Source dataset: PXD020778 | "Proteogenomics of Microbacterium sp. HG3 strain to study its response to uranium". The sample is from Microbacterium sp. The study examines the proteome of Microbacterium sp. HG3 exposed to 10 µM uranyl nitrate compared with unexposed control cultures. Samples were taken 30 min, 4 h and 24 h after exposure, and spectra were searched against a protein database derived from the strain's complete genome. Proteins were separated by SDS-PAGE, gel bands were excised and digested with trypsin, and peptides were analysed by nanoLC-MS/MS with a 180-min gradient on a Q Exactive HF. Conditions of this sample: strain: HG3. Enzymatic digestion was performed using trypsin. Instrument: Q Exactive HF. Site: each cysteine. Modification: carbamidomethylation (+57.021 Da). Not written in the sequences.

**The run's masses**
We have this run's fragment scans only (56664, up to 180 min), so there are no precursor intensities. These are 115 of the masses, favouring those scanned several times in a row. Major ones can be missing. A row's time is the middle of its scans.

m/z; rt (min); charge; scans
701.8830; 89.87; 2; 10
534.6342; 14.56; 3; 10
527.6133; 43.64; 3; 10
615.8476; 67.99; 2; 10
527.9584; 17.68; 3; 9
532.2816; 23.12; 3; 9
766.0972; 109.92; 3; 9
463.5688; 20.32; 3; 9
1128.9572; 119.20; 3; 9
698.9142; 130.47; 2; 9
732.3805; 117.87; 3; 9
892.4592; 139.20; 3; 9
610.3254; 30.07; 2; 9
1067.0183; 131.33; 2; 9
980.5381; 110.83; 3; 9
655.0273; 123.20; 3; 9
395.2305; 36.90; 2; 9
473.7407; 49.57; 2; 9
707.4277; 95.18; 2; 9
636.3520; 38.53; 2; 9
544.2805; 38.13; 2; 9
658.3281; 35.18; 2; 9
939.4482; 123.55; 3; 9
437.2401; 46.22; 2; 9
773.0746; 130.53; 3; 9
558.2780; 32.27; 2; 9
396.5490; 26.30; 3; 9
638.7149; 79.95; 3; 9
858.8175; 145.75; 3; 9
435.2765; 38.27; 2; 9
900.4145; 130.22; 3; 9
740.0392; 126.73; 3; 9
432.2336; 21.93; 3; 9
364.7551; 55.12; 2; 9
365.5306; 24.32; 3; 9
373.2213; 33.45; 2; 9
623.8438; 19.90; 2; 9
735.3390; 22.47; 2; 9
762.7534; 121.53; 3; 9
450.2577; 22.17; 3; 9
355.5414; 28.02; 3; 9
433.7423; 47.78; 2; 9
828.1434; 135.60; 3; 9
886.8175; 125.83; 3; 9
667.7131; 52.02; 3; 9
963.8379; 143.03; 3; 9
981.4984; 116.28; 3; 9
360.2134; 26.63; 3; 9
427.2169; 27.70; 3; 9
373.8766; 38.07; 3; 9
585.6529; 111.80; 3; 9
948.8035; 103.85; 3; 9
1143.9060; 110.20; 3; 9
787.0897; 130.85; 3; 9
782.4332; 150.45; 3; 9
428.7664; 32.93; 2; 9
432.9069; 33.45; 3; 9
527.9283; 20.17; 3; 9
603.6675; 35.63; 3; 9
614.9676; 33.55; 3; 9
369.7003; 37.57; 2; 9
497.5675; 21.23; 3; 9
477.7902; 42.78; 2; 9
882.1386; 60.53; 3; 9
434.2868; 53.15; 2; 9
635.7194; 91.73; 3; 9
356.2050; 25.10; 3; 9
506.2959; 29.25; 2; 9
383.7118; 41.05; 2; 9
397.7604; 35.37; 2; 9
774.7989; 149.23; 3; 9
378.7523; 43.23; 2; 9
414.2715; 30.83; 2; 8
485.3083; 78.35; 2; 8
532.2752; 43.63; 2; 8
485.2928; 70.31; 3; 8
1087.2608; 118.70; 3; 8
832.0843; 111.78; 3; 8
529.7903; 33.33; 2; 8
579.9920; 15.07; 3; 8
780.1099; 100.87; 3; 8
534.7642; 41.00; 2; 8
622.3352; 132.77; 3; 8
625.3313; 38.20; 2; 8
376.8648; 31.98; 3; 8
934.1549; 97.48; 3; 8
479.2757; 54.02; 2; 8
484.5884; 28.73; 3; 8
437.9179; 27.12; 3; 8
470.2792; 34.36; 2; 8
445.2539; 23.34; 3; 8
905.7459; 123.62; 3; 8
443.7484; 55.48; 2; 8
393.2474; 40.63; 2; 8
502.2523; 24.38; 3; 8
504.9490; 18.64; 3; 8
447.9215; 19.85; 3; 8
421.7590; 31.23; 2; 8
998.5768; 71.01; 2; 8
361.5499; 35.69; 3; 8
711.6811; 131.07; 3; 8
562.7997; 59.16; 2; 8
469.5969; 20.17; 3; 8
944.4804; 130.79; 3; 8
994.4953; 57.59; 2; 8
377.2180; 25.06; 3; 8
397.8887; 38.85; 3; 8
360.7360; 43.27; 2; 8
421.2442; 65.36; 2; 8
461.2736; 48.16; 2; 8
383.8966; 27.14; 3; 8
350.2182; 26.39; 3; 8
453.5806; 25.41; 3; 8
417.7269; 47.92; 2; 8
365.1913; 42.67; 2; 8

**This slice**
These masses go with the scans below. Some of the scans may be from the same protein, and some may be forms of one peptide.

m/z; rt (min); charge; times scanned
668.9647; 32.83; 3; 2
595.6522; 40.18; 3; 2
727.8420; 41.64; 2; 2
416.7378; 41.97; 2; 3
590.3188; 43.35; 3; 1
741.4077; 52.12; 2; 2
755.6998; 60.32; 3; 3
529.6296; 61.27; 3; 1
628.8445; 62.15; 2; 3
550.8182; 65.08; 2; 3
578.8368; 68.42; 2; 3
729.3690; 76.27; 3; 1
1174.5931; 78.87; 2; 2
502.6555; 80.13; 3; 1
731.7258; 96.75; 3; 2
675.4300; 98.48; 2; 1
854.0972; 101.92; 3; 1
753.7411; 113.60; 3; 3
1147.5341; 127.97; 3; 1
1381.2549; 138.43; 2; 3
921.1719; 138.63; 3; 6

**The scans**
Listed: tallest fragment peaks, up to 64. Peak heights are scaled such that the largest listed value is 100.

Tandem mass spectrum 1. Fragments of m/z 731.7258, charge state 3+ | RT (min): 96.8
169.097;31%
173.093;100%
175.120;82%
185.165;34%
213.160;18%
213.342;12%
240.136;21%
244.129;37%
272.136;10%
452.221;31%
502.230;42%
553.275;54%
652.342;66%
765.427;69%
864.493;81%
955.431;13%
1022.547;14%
Best match: TAAPAAFDPTTATIVIVTYNR
Probability correct: 90%
Peak identities:
* 173.093 = b(2)+
* 175.120 = y(1)+
* 864.493 = y(7)+
* 765.427 = y(6)+
* 652.342 = y(5)+
* 553.275 = y(4)+
* 502.230 = internal PAAFD
* 244.129 = b(3)+
* 185.165 = internal IV-CO
* 169.097 = internal AP
* 452.221 = y(3)+
* 240.136 = internal AAP
* 213.160 = internal IV
* 272.136 = y(2)-NH3+

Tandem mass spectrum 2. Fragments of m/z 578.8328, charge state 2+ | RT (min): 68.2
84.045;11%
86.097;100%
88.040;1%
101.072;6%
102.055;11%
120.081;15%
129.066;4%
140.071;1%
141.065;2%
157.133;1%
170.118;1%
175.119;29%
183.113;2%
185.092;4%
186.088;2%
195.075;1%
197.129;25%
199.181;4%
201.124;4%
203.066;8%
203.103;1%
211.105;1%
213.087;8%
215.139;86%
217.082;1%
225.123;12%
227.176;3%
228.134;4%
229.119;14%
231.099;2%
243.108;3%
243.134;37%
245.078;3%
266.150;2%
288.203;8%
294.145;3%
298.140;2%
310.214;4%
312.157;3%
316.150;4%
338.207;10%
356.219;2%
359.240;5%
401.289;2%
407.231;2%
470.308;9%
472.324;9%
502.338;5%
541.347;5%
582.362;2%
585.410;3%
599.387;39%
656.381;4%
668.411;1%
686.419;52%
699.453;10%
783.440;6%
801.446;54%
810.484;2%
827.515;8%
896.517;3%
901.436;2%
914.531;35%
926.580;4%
Best match: ELLDSPTLLR
Probability correct: 99%
Peak identities:
* 86.097 = immonium L/I
* 215.139 = a(2)+
* 801.446 = y(7)+
* 686.419 = y(6)+
* 599.387 = y(5)+
* 243.134 = b(2)+
* 914.531 = y(8)+
* 175.119 = y(1)+
* 229.119 = internal LD
* 225.123 = b(2)-H2O+
* 102.055 = a(1)+
* 84.045 = immonium E-H2O
* 338.207 = b(3)-H2O+
* 203.066 = internal DS
* 288.203 = y(2)+
* 783.440 = y(7)-H2O+
* 502.338 = y(4)+
* 185.092 = internal SP
* 201.124 = internal LD-CO
* 316.150 = internal LDS
* 199.181 = internal LL-CO
* 896.517 = y(8)-H2O+
* 227.176 = internal LL
* 582.362 = y(5)-NH3+
* 356.219 = b(3)+
* 401.289 = y(3)+
* 298.140 = internal LDS-H2O
* 668.411 = y(6)-H2O+
* 88.040 = immonium D
Another precursor seems to contribute: ETVQNILALR/2 at m/z 578.84, with b(2)+ 231.099, y(3)+ 359.240, y(4)+ 472.324, y(5)+ 585.410, y(6)+ 699.453, y(7)+ 827.515, y(8)+ 926.580

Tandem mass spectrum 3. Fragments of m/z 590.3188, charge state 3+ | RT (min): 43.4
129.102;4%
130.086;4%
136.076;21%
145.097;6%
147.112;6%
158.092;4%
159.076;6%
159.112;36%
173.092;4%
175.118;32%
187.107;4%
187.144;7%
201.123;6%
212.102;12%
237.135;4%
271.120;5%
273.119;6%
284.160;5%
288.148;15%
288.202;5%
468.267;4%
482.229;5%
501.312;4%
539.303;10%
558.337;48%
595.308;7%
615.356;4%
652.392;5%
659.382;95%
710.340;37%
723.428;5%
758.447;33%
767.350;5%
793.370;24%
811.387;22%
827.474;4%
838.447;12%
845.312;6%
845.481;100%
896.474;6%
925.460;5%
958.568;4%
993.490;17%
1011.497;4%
Best match: MRHGLDTISVTGNVLR
Probability correct: 99%
From: NADP-dependent isocitrate dehydrogenase (NMQ05_05555, A0ACD4B8W8, Microbacterium maritypicum)
Peak identities:
* 845.481 = y(8)+
* 659.382 = y(6)+
* 558.337 = y(5)+
* 710.340 = b(6)+
* 159.112 = internal SV-CO
* 758.447 = y(7)+
* 175.118 = y(1)+
* 793.370 = b(7)-H2O+
* 811.387 = b(7)+
* 993.490 = b(9)-H2O+
* 288.148 = b(2)+
* 595.308 = b(5)+
* 159.076 = internal TG
* 273.119 = internal TGN
* 201.123 = internal IS
* 288.202 = y(2)+
* 482.229 = b(4)+
* 271.120 = b(2)-NH3+
* 958.568 = y(9)+
* 501.312 = y(4)+
* 187.107 = internal SV
* 158.092 = y(1)-NH3+
* 1011.497 = b(9)+
* 827.474 = y(8)-H2O+

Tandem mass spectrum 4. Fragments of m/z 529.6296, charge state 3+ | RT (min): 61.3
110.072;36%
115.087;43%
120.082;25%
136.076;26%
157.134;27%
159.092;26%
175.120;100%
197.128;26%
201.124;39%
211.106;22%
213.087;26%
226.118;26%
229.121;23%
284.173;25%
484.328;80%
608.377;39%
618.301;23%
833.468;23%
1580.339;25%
Best match: unassigned

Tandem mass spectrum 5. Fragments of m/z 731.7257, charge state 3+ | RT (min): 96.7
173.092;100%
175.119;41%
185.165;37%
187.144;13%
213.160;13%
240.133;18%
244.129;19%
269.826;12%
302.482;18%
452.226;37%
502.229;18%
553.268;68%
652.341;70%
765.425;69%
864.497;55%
The same precursor as scan 1 and at about the same time. Shared peaks include that scan's b(2)+, b(3)+, y(1)+, y(3)+, y(4)+, y(5)+, y(6)+ and y(7)+.
Best match: TAAPAAFDPTTATIVIVTYNR
Probability correct: 90%
Peak identities:
* 173.092 = b(2)+
* 652.341 = y(5)+
* 765.425 = y(6)+
* 553.268 = y(4)+
* 864.497 = y(7)+
* 175.119 = y(1)+
* 452.226 = y(3)+
* 185.165 = internal IV-CO
* 244.129 = b(3)+
* 502.229 = internal PAAFD
* 240.133 = internal AAP
* 213.160 = internal IV

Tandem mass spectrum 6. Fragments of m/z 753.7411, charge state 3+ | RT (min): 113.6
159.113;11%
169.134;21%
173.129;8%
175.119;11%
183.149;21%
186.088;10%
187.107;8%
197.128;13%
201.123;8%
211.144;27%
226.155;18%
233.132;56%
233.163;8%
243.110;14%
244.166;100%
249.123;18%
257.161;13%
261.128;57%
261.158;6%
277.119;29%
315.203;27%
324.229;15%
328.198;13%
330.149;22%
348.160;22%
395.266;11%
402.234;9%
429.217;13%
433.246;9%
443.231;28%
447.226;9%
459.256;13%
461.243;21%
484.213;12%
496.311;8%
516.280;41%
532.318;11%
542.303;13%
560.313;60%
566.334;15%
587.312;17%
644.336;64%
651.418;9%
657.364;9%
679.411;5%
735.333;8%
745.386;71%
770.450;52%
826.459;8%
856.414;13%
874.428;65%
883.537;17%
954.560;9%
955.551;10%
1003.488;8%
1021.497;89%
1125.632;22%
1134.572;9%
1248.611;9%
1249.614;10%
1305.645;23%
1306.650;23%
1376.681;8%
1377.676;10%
Best match: M[+15.9949]LSIVPLLAGGGLFETGAGGSAPK
Probability correct: 99%
From: NADP-dependent isocitrate dehydrogenase (NMQ05_05555, A0ACD4B8W8, Microbacterium maritypicum)
Peak identities:
* 244.166 = y(2)+
* 1021.497 = y(11)+
* 745.386 = y(9)+
* 874.428 = y(10)+
* 644.336 = y(8)+
* 560.313 = b(5)+
* 261.128 = b(2)+
* 233.132 = a(2)+
* 770.450 = b(7)+
* 516.280 = y(6)+
* 277.119 = internal FE
* 443.231 = b(4)-H2O+
* 315.203 = y(3)+
* 211.144 = internal PL
* 1306.650 = y(15)+ M+1
* 1305.645 = y(15)+
* 348.160 = b(3)+
* 1125.632 = b(12)+
* 330.149 = b(3)-H2O+
* 461.243 = b(4)+
* 183.149 = internal PL-CO
* 249.123 = internal FE-CO
* 226.155 = y(2)-H2O+
* 587.312 = y(7)+
* 883.537 = b(8)+
* 324.229 = internal PLL
* 243.110 = internal AGGG
* 459.256 = y(5)+
* 542.303 = b(5)-H2O+
* 197.128 = b(2)-CH4SO+
* 856.414 = y(10)-H2O+
* 395.266 = internal PLLA
* 532.318 = a(5)+
* 186.088 = internal AGG
* 1377.676 = y(16)+ M+1
* 1249.614 = y(14)+ M+1
* 402.234 = y(4)+
* 1248.611 = y(14)+
* 657.364 = b(6)+
* 1134.572 = y(12)+
* 954.560 = b(9)+
* 433.246 = a(4)+
* 447.226 = internal GLFE
* 496.311 = b(5)-CH4SO+
* 201.123 = internal LS
* 1376.681 = y(16)+
* 1003.488 = y(11)-H2O+
* 173.129 = internal LS-CO
* 261.158 = internal LF

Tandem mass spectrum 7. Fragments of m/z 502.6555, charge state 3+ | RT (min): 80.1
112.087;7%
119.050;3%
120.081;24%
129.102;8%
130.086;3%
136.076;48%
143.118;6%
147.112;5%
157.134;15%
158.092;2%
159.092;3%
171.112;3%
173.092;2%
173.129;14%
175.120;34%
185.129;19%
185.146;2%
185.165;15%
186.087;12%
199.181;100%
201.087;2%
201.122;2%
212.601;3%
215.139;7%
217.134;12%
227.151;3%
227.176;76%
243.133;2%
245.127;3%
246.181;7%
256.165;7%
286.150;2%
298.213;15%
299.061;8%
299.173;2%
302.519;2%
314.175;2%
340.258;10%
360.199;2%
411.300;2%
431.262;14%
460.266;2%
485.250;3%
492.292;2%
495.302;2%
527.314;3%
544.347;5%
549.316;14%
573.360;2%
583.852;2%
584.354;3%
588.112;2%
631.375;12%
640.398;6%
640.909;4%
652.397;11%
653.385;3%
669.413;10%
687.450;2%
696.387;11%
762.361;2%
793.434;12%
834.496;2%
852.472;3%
Best match: LLILALAEPQLRR
Probability correct: 90%
From: FHA domain-containing protein (F6W70_12145, A0AAD3X150, Microbacterium maritypicum)
Peak identities:
* 199.181 = a(2)+
* 227.176 = b(2)+
* 175.120 = y(1)+
* 185.129 = internal LA
* 157.134 = internal LA-CO
* 298.213 = internal ILA
* 652.397 = y(5)-NH3+
* 669.413 = y(5)+
* 340.258 = b(3)+
* 256.165 = internal ALA
* 112.087 = immonium R-NH3
* 640.398 = y(11)++
* 527.314 = y(9)++
* 852.472 = y(7)-NH3+
* 584.354 = y(10)++ M+1
* 158.092 = y(1)-NH3+
* 495.302 = internal PQLR
* 411.300 = internal LILA
* 173.092 = internal AE-CO
* 583.852 = y(10)++
* 201.087 = internal AE

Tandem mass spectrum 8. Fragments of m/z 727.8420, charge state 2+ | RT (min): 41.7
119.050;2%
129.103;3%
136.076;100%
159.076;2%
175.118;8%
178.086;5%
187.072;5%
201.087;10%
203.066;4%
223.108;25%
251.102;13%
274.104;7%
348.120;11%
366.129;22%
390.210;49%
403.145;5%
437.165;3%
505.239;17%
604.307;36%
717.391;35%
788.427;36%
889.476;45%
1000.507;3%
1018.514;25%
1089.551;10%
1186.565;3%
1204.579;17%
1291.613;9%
Best match: YSDAETAIVDGASR
Probability correct: 99%
Peak identities:
* 136.076 = immonium Y
* 390.210 = y(4)+
* 889.476 = y(9)+
* 604.307 = y(6)+
* 788.427 = y(8)+
* 717.391 = y(7)+
* 223.108 = a(2)+
* 1018.514 = y(10)+
* 366.129 = b(3)+
* 505.239 = y(5)+
* 1204.579 = y(12)+
* 251.102 = b(2)+
* 348.120 = b(3)-H2O+
* 1089.551 = y(11)+
* 201.087 = internal AE
* 1291.613 = y(13)+
* 175.118 = y(1)+
* 274.104 = internal SDA
* 403.145 = internal SDAE
* 187.072 = internal DA
* 203.066 = internal SD
* 437.165 = b(4)+
* 1186.565 = y(12)-H2O+
* 1000.507 = y(10)-H2O+
* 159.076 = internal AS

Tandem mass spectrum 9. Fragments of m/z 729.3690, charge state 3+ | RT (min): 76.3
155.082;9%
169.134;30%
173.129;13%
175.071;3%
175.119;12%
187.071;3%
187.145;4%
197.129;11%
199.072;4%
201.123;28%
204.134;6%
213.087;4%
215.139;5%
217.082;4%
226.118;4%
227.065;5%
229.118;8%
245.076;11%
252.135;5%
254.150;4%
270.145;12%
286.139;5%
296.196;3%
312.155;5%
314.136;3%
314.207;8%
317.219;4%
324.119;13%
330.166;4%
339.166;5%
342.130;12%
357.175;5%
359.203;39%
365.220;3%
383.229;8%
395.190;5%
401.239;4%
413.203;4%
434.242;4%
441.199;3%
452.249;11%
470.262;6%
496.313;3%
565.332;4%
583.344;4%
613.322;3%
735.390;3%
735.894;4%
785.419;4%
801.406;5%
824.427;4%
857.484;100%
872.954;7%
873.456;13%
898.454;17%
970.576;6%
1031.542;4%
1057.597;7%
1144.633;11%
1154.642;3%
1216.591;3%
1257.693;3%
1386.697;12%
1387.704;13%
Best match: EDPVPGVTGELVSGAFRDPSR at M+1
Probability correct: 90%
Peak identities:
* 359.203 = y(3)+
* 873.456 = y(17)++ M+1
* 324.119 = b(3)-H2O+
* 175.119 = y(1)+
* 342.130 = b(3)+
* 245.076 = b(2)+
* 872.954 = y(17)++
* 227.065 = b(2)-H2O+
* 217.082 = a(2)+
* 824.427 = y(16)++
* 413.203 = a(4)+
* 441.199 = b(4)+
* 314.136 = a(3)+
Another precursor seems to contribute: SLLSSIPGAAVTSVR/2 at m/z 729.42, with b(2)+ 201.123, b(3)+ 314.207, b(4)+ 401.239, y(9)+ 857.484, y(10)+ 970.576, y(11)+ 1057.597, y(12)+ 1144.633

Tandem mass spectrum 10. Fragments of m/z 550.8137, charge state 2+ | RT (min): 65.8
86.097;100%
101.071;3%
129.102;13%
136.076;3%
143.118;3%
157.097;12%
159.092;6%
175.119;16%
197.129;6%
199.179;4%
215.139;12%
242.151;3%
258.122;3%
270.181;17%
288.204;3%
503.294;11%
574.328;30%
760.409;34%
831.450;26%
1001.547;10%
Best match: VGLAWASQLR
Probability correct: 99%
From: PrsW family intramembrane metalloprotease (PWF71_09755, A0AAJ5SGZ4, Microbacterium maritypicum)
Peak identities:
* 86.097 = immonium L/I
* 760.409 = y(6)+
* 574.328 = y(5)+
* 831.450 = y(7)+
* 270.181 = b(3)+
* 175.119 = y(1)+
* 129.102 = a(2)+
* 157.097 = b(2)+
* 503.294 = y(4)+
* 1001.547 = y(9)+
* 159.092 = immonium W
* 101.071 = immonium Q
* 258.122 = internal AW
* 288.204 = y(2)+
* 242.151 = internal QL

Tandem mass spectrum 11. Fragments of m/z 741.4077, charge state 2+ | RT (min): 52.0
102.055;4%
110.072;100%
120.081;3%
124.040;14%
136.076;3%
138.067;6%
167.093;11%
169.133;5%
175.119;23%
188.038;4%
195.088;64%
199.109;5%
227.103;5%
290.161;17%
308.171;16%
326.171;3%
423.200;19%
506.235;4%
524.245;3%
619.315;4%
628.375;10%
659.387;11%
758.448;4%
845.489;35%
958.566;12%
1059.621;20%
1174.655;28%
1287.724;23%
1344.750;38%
Against scan 3, the neutral mass is about 287.13 Da lighter. Shared peaks include scan 3's y(1)+, y(6)+, y(7)+, y(8)+ and y(9)+. Shifted by that mass: scan 3's b(5)+ to 308.171 (b(3)+ here), b(6)+ to 423.200 (b(4)+ here), b(7)+ to 524.245 (b(5)+ here).
Best match: HGLDTISVTGNVLR
Probability correct: 99%
From: NADP-dependent isocitrate dehydrogenase (NMQ05_05555, A0ACD4B8W8, Microbacterium maritypicum)
Peak identities:
* 110.072 = immonium H
* 195.088 = b(2)+
* 1344.750 = y(13)+
* 845.489 = y(8)+
* 1174.655 = y(11)+
* 1287.724 = y(12)+
* 175.119 = y(1)+
* 1059.621 = y(10)+
* 423.200 = b(4)+
* 290.161 = b(3)-H2O+
* 308.171 = b(3)+
* 958.566 = y(9)+
* 167.093 = a(2)+
* 659.387 = y(6)+
* 506.235 = b(5)-H2O+
* 619.315 = b(6)-H2O+
* 758.448 = y(7)+
* 524.245 = b(5)+

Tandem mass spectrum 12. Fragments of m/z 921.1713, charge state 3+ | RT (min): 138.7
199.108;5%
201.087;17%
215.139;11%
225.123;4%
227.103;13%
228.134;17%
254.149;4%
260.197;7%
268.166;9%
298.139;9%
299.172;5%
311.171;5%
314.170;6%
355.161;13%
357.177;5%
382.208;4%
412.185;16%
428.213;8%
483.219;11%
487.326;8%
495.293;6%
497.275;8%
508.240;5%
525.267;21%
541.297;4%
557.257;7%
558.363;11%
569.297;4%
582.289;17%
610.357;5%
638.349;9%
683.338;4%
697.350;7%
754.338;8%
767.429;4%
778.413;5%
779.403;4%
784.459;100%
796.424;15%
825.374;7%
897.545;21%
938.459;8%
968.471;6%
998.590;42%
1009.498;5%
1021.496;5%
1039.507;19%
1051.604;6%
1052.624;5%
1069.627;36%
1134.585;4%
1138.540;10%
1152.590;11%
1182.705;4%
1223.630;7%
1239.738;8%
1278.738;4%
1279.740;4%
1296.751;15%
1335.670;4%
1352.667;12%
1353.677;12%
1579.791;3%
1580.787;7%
Best match: LTPEQQVGDALAELGGLATLPEANIIK
Probability correct: 99%
From: a variant or close relative of NADP-dependent isocitrate dehydrogenase (NMQ05_05555, A0ACD4B8W8, Microbacterium maritypicum)
Peak identities:
* 784.459 = y(7)+
* 998.590 = y(9)+
* 1069.627 = y(10)+
* 897.545 = y(8)+
* 525.267 = internal PEANI
* 1039.507 = b(10)+
* 228.134 = internal QV
* 582.289 = internal PEQQV
* 201.087 = internal AE
* 412.185 = internal PEAN
* 796.424 = b(7)+
* 1296.751 = y(13)+
* 355.161 = internal PEQ
* 227.103 = internal PE
* 1353.677 = b(13)+ M+1
* 1352.667 = b(13)+
* 483.219 = internal PEQQ
* 558.363 = y(5)+
* 1152.590 = b(11)+
* 215.139 = b(2)+
* 298.139 = internal PEA
* 638.349 = internal PEANII
* 1239.738 = y(12)+
* 487.326 = y(4)+
* 428.213 = internal EANI
* 260.197 = y(2)+
* 1223.630 = b(12)+
* 697.350 = b(6)+
* 968.471 = b(9)+
* 314.170 = internal LAE
* 1051.604 = y(10)-H2O+
* 778.413 = b(7)-H2O+
* 1021.496 = b(10)-H2O+
* 299.172 = internal ANI
* 357.177 = internal GDAL
* 199.108 = internal TP
* 767.429 = y(7)-NH3+
* 1182.705 = y(11)+
* 1279.740 = y(13)-NH3+
* 1134.585 = b(11)-H2O+
* 779.403 = b(7)-NH3+
* 1278.738 = y(13)-H2O+
* 541.297 = a(5)+
* 569.297 = b(5)+
* 1579.791 = b(16)+

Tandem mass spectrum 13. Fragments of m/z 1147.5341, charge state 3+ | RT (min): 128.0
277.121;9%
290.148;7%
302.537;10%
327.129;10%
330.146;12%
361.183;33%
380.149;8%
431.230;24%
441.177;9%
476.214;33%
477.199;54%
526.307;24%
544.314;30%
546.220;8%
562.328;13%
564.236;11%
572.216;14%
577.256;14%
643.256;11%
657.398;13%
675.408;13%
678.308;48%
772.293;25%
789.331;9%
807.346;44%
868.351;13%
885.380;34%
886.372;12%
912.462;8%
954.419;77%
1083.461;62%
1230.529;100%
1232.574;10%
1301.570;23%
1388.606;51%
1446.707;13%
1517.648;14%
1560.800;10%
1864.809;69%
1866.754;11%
Best match: TLLSFLPDNNM[+15.9949]AELPSYESAFEFETTDADR at M+1
Probability correct: 90%
From: Acyl-CoA carboxylase subunit beta (PWF71_05670, A0AAJ5VDB9, Microbacterium maritypicum)
Peak identities:
* 1230.529 = y(10)+
* 954.419 = y(8)+
* 1864.809 = y(16)+
* 1083.461 = y(9)+
* 477.199 = internal PSYE
* 1388.606 = y(12)+
* 678.308 = y(6)+
* 807.346 = y(7)+
* 361.183 = y(3)+
* 476.214 = y(4)+
* 544.314 = b(5)-H2O+
* 1301.570 = y(11)+
* 1517.648 = y(13)+
* 577.256 = y(5)+
* 657.398 = b(6)-H2O+
* 675.408 = b(6)+
* 562.328 = b(5)+
* 564.236 = internal PSYES
* 327.129 = internal PDN
* 277.121 = internal FE
* 441.177 = internal PDNN
* 789.331 = y(7)-H2O+
* 380.149 = internal SYE
* 290.148 = y(2)+

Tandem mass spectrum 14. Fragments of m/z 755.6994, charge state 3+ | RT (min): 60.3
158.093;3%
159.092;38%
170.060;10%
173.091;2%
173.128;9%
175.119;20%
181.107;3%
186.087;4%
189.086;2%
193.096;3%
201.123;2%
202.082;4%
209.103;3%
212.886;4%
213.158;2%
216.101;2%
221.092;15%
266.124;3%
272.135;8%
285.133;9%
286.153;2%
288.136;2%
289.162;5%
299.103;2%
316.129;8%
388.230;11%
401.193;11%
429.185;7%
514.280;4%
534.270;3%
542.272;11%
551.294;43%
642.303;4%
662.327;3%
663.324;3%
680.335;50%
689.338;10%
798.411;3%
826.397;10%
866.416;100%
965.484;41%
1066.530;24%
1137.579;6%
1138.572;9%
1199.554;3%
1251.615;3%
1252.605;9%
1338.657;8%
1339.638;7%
Best match: YGAHLFHTSNATVWEYVNR
Probability correct: 99%
Peak identities:
* 866.416 = y(6)+
* 680.335 = y(5)+
* 551.294 = y(4)+
* 965.484 = y(7)+
* 159.092 = immonium W
* 1066.530 = y(8)+
* 175.119 = y(1)+
* 221.092 = b(2)+
* 401.193 = a(4)+
* 542.272 = b(5)+
* 388.230 = y(3)+
* 689.338 = b(6)+
* 826.397 = b(7)+
* 173.128 = internal TV-CO
* 285.133 = internal FH
* 272.135 = y(2)-NH3+
* 316.129 = internal WE
* 429.185 = b(4)+
* 1137.579 = y(9)+
* 289.162 = y(2)+
* 186.087 = internal NA
* 202.082 = internal SN
* 514.280 = a(5)+
* 266.124 = internal GAH
* 1251.615 = y(10)+
* 534.270 = y(4)-NH3+
* 209.103 = internal AH
* 158.093 = y(1)-NH3+
* 1199.554 = b(11)+
* 193.096 = a(2)+
* 662.327 = y(5)-H2O+
* 181.107 = internal AH-CO
* 173.091 = internal AT
* 288.136 = internal WE-CO
* 286.153 = internal VW
* 201.123 = internal TV
* 189.086 = internal TS

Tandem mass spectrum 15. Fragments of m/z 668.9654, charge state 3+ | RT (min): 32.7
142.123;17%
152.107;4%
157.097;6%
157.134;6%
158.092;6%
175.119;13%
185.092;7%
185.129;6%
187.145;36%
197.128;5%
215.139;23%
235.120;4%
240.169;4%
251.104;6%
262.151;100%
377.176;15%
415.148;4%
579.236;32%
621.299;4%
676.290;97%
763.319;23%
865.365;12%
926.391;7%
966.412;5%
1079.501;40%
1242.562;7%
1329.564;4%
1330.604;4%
Best match: ITTTRFDEDYSPSDDSR
Probability correct: 99%
Peak identities:
* 262.151 = y(2)+
* 676.290 = y(6)+
* 1079.501 = b(9)+
* 187.145 = a(2)+
* 579.236 = y(5)+
* 763.319 = y(7)+
* 215.139 = b(2)+
* 377.176 = y(3)+
* 175.119 = y(1)+
* 926.391 = y(8)+
* 185.092 = internal SP
* 1242.562 = b(10)+
* 251.104 = internal YS
* 157.097 = internal SP-CO
* 158.092 = y(1)-NH3+
* 197.128 = b(2)-H2O+
* 415.148 = internal PSDD

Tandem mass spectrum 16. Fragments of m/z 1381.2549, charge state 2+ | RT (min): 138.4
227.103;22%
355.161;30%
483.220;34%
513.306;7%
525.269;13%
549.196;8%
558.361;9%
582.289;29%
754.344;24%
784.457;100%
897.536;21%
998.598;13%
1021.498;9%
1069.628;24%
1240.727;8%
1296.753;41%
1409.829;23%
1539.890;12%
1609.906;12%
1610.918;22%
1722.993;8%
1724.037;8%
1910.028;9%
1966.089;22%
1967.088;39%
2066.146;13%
Same neutral mass as scan 12, at another charge and at about the same time. Recurring here: scan 12's y(5)+, y(7)+, y(8)+, y(9)+, y(10)+ and y(13)+.
Best match: LTPEQQVGDALAELGGLATLPEANIIK
Probability correct: 90%
From: a variant or close relative of NADP-dependent isocitrate dehydrogenase (NMQ05_05555, A0ACD4B8W8, Microbacterium maritypicum)
Peak identities:
* 784.457 = y(7)+
* 1296.753 = y(13)+
* 1967.088 = y(20)+ M+1
* 483.220 = internal PEQQ
* 355.161 = internal PEQ
* 582.289 = internal PEQQV
* 1069.628 = y(10)+
* 1409.829 = y(14)+
* 1966.089 = y(20)+
* 1610.918 = y(16)+ M+1
* 227.103 = internal PE
* 897.536 = y(8)+
* 525.269 = internal PEANI
* 998.598 = y(9)+
* 1609.906 = y(16)+
* 558.361 = y(5)+
* 1021.498 = b(10)-H2O+
* 1722.993 = y(17)+

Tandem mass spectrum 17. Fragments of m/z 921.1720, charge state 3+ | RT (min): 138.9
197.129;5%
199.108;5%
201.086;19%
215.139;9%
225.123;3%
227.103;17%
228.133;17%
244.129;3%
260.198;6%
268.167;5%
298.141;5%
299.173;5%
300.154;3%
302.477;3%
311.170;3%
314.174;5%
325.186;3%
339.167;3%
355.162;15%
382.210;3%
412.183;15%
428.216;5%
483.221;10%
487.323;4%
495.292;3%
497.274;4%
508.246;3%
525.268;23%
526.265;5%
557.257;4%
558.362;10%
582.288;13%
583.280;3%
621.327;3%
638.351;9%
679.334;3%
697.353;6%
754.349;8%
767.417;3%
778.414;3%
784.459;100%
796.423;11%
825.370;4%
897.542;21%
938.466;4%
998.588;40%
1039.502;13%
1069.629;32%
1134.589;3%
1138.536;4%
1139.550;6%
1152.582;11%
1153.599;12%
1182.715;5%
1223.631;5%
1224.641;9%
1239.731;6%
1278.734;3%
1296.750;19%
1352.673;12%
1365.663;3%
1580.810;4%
Same neutral mass as scan 16, in a different charge state and at about the same time. Recurring here: scan 16's y(5)+, y(7)+, y(8)+, y(9)+, y(10)+ and y(13)+.
Best match: LTPEQQVGDALAELGGLATLPEANIIK
Probability correct: 99%
From: a variant or close relative of NADP-dependent isocitrate dehydrogenase (NMQ05_05555, A0ACD4B8W8, Microbacterium maritypicum)
Peak identities:
* 784.459 = y(7)+
* 998.588 = y(9)+
* 1069.629 = y(10)+
* 525.268 = internal PEANI
* 897.542 = y(8)+
* 1296.750 = y(13)+
* 201.086 = internal AE
* 227.103 = internal PE
* 228.133 = internal QV
* 355.162 = internal PEQ
* 412.183 = internal PEAN
* 582.288 = internal PEQQV
* 1039.502 = b(10)+
* 1352.673 = b(13)+
* 1152.582 = b(11)+
* 796.423 = b(7)+
* 558.362 = y(5)+
* 483.221 = internal PEQQ
* 215.139 = b(2)+
* 638.351 = internal PEANII
* 260.198 = y(2)+
* 697.353 = b(6)+
* 1239.731 = y(12)+
* 1223.631 = b(12)+
* 1182.715 = y(11)+
* 298.141 = internal PEA
* 197.129 = b(2)-H2O+
* 299.173 = internal ANI
* 314.174 = internal LAE
* 199.108 = internal TP
* 428.216 = internal EANI
* 487.323 = y(4)+
* 300.154 = internal DAL
* 778.414 = b(7)-H2O+
* 1134.589 = b(11)-H2O+
* 1278.734 = y(13)-H2O+
* 679.334 = b(6)-H2O+

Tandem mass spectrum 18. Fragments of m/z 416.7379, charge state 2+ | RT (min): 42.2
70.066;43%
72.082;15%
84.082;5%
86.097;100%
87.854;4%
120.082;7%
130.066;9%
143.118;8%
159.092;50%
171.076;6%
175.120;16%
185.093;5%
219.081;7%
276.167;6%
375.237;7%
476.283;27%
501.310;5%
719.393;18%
Best match: LGWTVTR
Probability correct: 99%
From: FHA domain-containing protein (F6W70_12145, A0AAD3X150, Microbacterium maritypicum)
Peak identities:
* 86.097 = immonium L/I
* 159.092 = immonium W
* 476.283 = y(4)+
* 719.393 = y(6)+
* 175.120 = y(1)+
* 72.082 = immonium V
* 143.118 = a(2)+
* 375.237 = y(3)+
* 276.167 = y(2)+

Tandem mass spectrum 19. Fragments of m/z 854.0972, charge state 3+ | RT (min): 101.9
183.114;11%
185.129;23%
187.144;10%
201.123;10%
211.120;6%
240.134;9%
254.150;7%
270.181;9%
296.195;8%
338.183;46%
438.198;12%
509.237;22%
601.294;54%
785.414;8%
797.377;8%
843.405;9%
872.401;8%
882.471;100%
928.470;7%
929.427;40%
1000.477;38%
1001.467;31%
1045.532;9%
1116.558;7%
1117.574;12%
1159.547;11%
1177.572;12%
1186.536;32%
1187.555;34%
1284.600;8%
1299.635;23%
Best match: DSGNTQLVLLACTAAYPAIPEEAR
Probability correct: 90%
Peak identities:
* 882.471 = y(8)+
* 601.294 = y(5)+
* 1045.532 = y(9)+
* 785.414 = y(7)+
* 797.377 = b(8)-H2O+
* 1116.558 = y(10)+
* 928.470 = b(9)+

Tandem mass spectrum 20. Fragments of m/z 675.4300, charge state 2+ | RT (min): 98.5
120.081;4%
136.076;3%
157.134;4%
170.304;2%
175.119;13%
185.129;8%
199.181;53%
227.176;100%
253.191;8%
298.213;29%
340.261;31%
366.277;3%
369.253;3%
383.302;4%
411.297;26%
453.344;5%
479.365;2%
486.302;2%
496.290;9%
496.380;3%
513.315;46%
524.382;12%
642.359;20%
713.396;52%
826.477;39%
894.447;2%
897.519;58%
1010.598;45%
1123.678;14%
Against scan 7, this peptide measures about 156.10 Da lighter. The peaks in common include that scan's b(2)+, b(3)+ and y(1)+. Shifted by that mass: scan 7's y(5)+ to 513.315 (y(4)+ here).
Best match: LLILALAEPQLR
Probability correct: 99%
From: FHA domain-containing protein (F6W70_12145, A0AAD3X150, Microbacterium maritypicum)
Peak identities:
* 227.176 = b(2)+
* 897.519 = y(8)+
* 199.181 = a(2)+
* 713.396 = y(6)+
* 513.315 = y(4)+
* 1010.598 = y(9)+
* 826.477 = y(7)+
* 340.261 = b(3)+
* 298.213 = internal ILA
* 411.297 = internal LILA
* 642.359 = y(5)+
* 1123.678 = y(10)+
* 175.119 = y(1)+
* 524.382 = b(5)+
* 496.290 = y(4)-NH3+
* 185.129 = internal LA
* 453.344 = b(4)+
* 157.134 = internal LA-CO
* 369.253 = internal LALA

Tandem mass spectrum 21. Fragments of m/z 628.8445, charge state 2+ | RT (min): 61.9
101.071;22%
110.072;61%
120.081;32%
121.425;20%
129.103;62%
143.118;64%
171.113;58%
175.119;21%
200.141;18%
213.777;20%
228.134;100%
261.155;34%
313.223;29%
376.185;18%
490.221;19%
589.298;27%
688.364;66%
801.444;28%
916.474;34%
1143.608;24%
Best match: LGGLDIVVNN[+0.9840]GGK
Probability correct: 98%
From: NAD(P)-dependent dehydrogenase (DC432_01345, A0A2T7WYW4, Microbacterium testaceum)
Peak identities:
* 228.134 = b(3)+
* 688.364 = y(7)+
* 143.118 = a(2)+
* 129.103 = y(1)-H2O+
* 171.113 = b(2)+
* 916.474 = y(9)+
* 261.155 = y(3)+
* 801.444 = y(8)+
* 589.298 = y(6)+
* 1143.608 = y(12)+
* 490.221 = y(5)+
* 376.185 = y(4)+
* 200.141 = a(3)+

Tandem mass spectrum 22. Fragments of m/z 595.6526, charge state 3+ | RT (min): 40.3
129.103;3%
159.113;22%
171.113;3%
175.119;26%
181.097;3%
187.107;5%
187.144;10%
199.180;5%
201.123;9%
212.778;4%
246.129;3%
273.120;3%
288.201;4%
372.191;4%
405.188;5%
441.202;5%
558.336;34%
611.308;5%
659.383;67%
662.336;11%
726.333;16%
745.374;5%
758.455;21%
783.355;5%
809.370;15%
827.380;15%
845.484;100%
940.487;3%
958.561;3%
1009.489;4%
Relative to scan 3, the neutral mass is about 16.00 Da heavier. The peaks in common include that scan's y(1)+, y(2)+, y(5)+, y(6)+, y(7)+, y(8)+ and y(9)+. Moved by the same mass: that scan's b(5)+ to 611.308, b(6)+ to 726.333, b(7)+ to 827.380.
Best match: M[+15.9949]RHGLDTISVTGNVLR
Probability correct: 98%
From: NADP-dependent isocitrate dehydrogenase (NMQ05_05555, A0ACD4B8W8, Microbacterium maritypicum)
Peak identities:
* 845.484 = y(8)+
* 659.383 = y(6)+
* 558.336 = y(5)+
* 175.119 = y(1)+
* 159.113 = internal SV-CO
* 758.455 = y(7)+
* 726.333 = b(6)+
* 827.380 = b(7)+
* 809.370 = b(7)-H2O+
* 662.336 = b(6)-CH4SO+
* 201.123 = internal IS
* 405.188 = b(7)-H2O++
* 611.308 = b(5)+
* 441.202 = b(3)+
* 187.107 = internal SV
* 1009.489 = b(9)-H2O+
* 288.201 = y(2)+
* 273.120 = internal TGN
* 958.561 = y(9)+
* 171.113 = internal GL

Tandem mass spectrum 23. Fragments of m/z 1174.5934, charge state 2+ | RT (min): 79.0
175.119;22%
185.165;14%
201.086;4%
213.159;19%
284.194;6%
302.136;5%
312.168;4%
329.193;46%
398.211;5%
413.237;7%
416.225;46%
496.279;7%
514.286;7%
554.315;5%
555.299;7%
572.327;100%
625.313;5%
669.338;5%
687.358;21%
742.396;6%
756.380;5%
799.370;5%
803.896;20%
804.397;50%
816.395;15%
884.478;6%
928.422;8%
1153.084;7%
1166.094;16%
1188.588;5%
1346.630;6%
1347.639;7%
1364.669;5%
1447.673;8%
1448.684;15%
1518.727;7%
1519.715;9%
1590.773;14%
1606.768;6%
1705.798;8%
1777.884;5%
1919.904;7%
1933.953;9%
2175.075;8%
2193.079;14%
Best match: VLAETLDAATGTFLEEDRSPGR
Probability correct: 99%
From: NADP-dependent isocitrate dehydrogenase (NMQ05_05555, A0ACD4B8W8, Microbacterium maritypicum)
Peak identities:
* 572.327 = y(5)+
* 329.193 = y(3)+
* 416.225 = y(4)+
* 175.119 = y(1)+
* 687.358 = y(6)+
* 803.896 = y(15)++
* 213.159 = b(2)+
* 816.395 = y(7)+
* 185.165 = a(2)+
* 928.422 = y(8)-NH3+
* 1447.673 = y(13)-NH3+
* 1347.639 = y(12)-NH3+ M+1
* 1518.727 = y(14)-NH3+
* 496.279 = b(5)-H2O+
* 555.299 = y(5)-NH3+
* 413.237 = b(4)+
* 514.286 = b(5)+
* 1346.630 = y(12)-NH3+
* 742.396 = b(7)+
* 284.194 = b(3)+
* 1606.768 = y(15)+
* 884.478 = b(9)+
* 398.211 = y(4)-H2O+
* 799.370 = y(7)-NH3+
* 669.338 = y(6)-H2O+
* 554.315 = y(5)-H2O+
* 302.136 = internal AET
* 201.086 = internal AE
* 312.168 = y(3)-NH3+

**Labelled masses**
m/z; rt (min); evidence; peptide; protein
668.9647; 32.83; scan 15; ITTTRFDEDYSPSDDSR; -
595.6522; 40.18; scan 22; M[+15.9949]RHGLDTISVTGNVLR; NADP-dependent isocitrate dehydrogenase (A0ACD4B8W8)
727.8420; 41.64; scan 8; YSDAETAIVDGASR; -
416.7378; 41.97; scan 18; LGWTVTR; FHA domain-containing protein (A0AAD3X150)
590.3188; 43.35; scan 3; MRHGLDTISVTGNVLR; NADP-dependent isocitrate dehydrogenase (A0ACD4B8W8)
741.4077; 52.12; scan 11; HGLDTISVTGNVLR; NADP-dependent isocitrate dehydrogenase (A0ACD4B8W8)
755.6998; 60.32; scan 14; YGAHLFHTSNATVWEYVNR; -
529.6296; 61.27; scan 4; unlabelled; -
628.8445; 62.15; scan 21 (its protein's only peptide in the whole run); LGGLDIVVNN[+0.9840]GGK; NAD(P)-dependent dehydrogenase (A0A2T7WYW4) (rests on one peptide)
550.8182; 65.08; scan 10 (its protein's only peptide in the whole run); VGLAWASQLR; PrsW family intramembrane metalloprotease (A0AAJ5SGZ4) (rests on one peptide)
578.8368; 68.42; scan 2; ELLDSPTLLR; -
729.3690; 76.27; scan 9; EDPVPGVTGELVSGAFRDPSR at M+1; -
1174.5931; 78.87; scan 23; VLAETLDAATGTFLEEDRSPGR; NADP-dependent isocitrate dehydrogenase (A0ACD4B8W8)
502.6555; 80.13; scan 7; LLILALAEPQLRR; FHA domain-containing protein (A0AAD3X150)
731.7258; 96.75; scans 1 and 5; TAAPAAFDPTTATIVIVTYNR; -
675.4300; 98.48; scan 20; LLILALAEPQLR; FHA domain-containing protein (A0AAD3X150)
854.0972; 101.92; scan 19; DSGNTQLVLLACTAAYPAIPEEAR; -
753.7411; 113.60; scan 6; M[+15.9949]LSIVPLLAGGGLFETGAGGSAPK; NADP-dependent isocitrate dehydrogenase (A0ACD4B8W8)
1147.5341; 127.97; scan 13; TLLSFLPDNNM[+15.9949]AELPSYESAFEFETTDADR at M+1; Acyl-CoA carboxylase subunit beta (A0AAJ5VDB9)
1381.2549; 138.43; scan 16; LTPEQQVGDALAELGGLATLPEANIIK; a variant or close relative of NADP-dependent isocitrate dehydrogenase (A0ACD4B8W8)
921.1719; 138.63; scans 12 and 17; LTPEQQVGDALAELGGLATLPEANIIK; a variant or close relative of NADP-dependent isocitrate dehydrogenase (A0ACD4B8W8)

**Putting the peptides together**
- Scans 3, 6, 11, 12, 16, 17, 22 and 23: 5 peptides of NADP-dependent isocitrate dehydrogenase (NMQ05_05555, A0ACD4B8W8, Microbacterium maritypicum) or of its close relatives.
- Scans 7, 18 and 20: 3 peptides of FHA domain-containing protein (F6W70_12145, A0AAD3X150, Microbacterium maritypicum). These scans cover residues 142-154 and 172-178 of its 245 residues.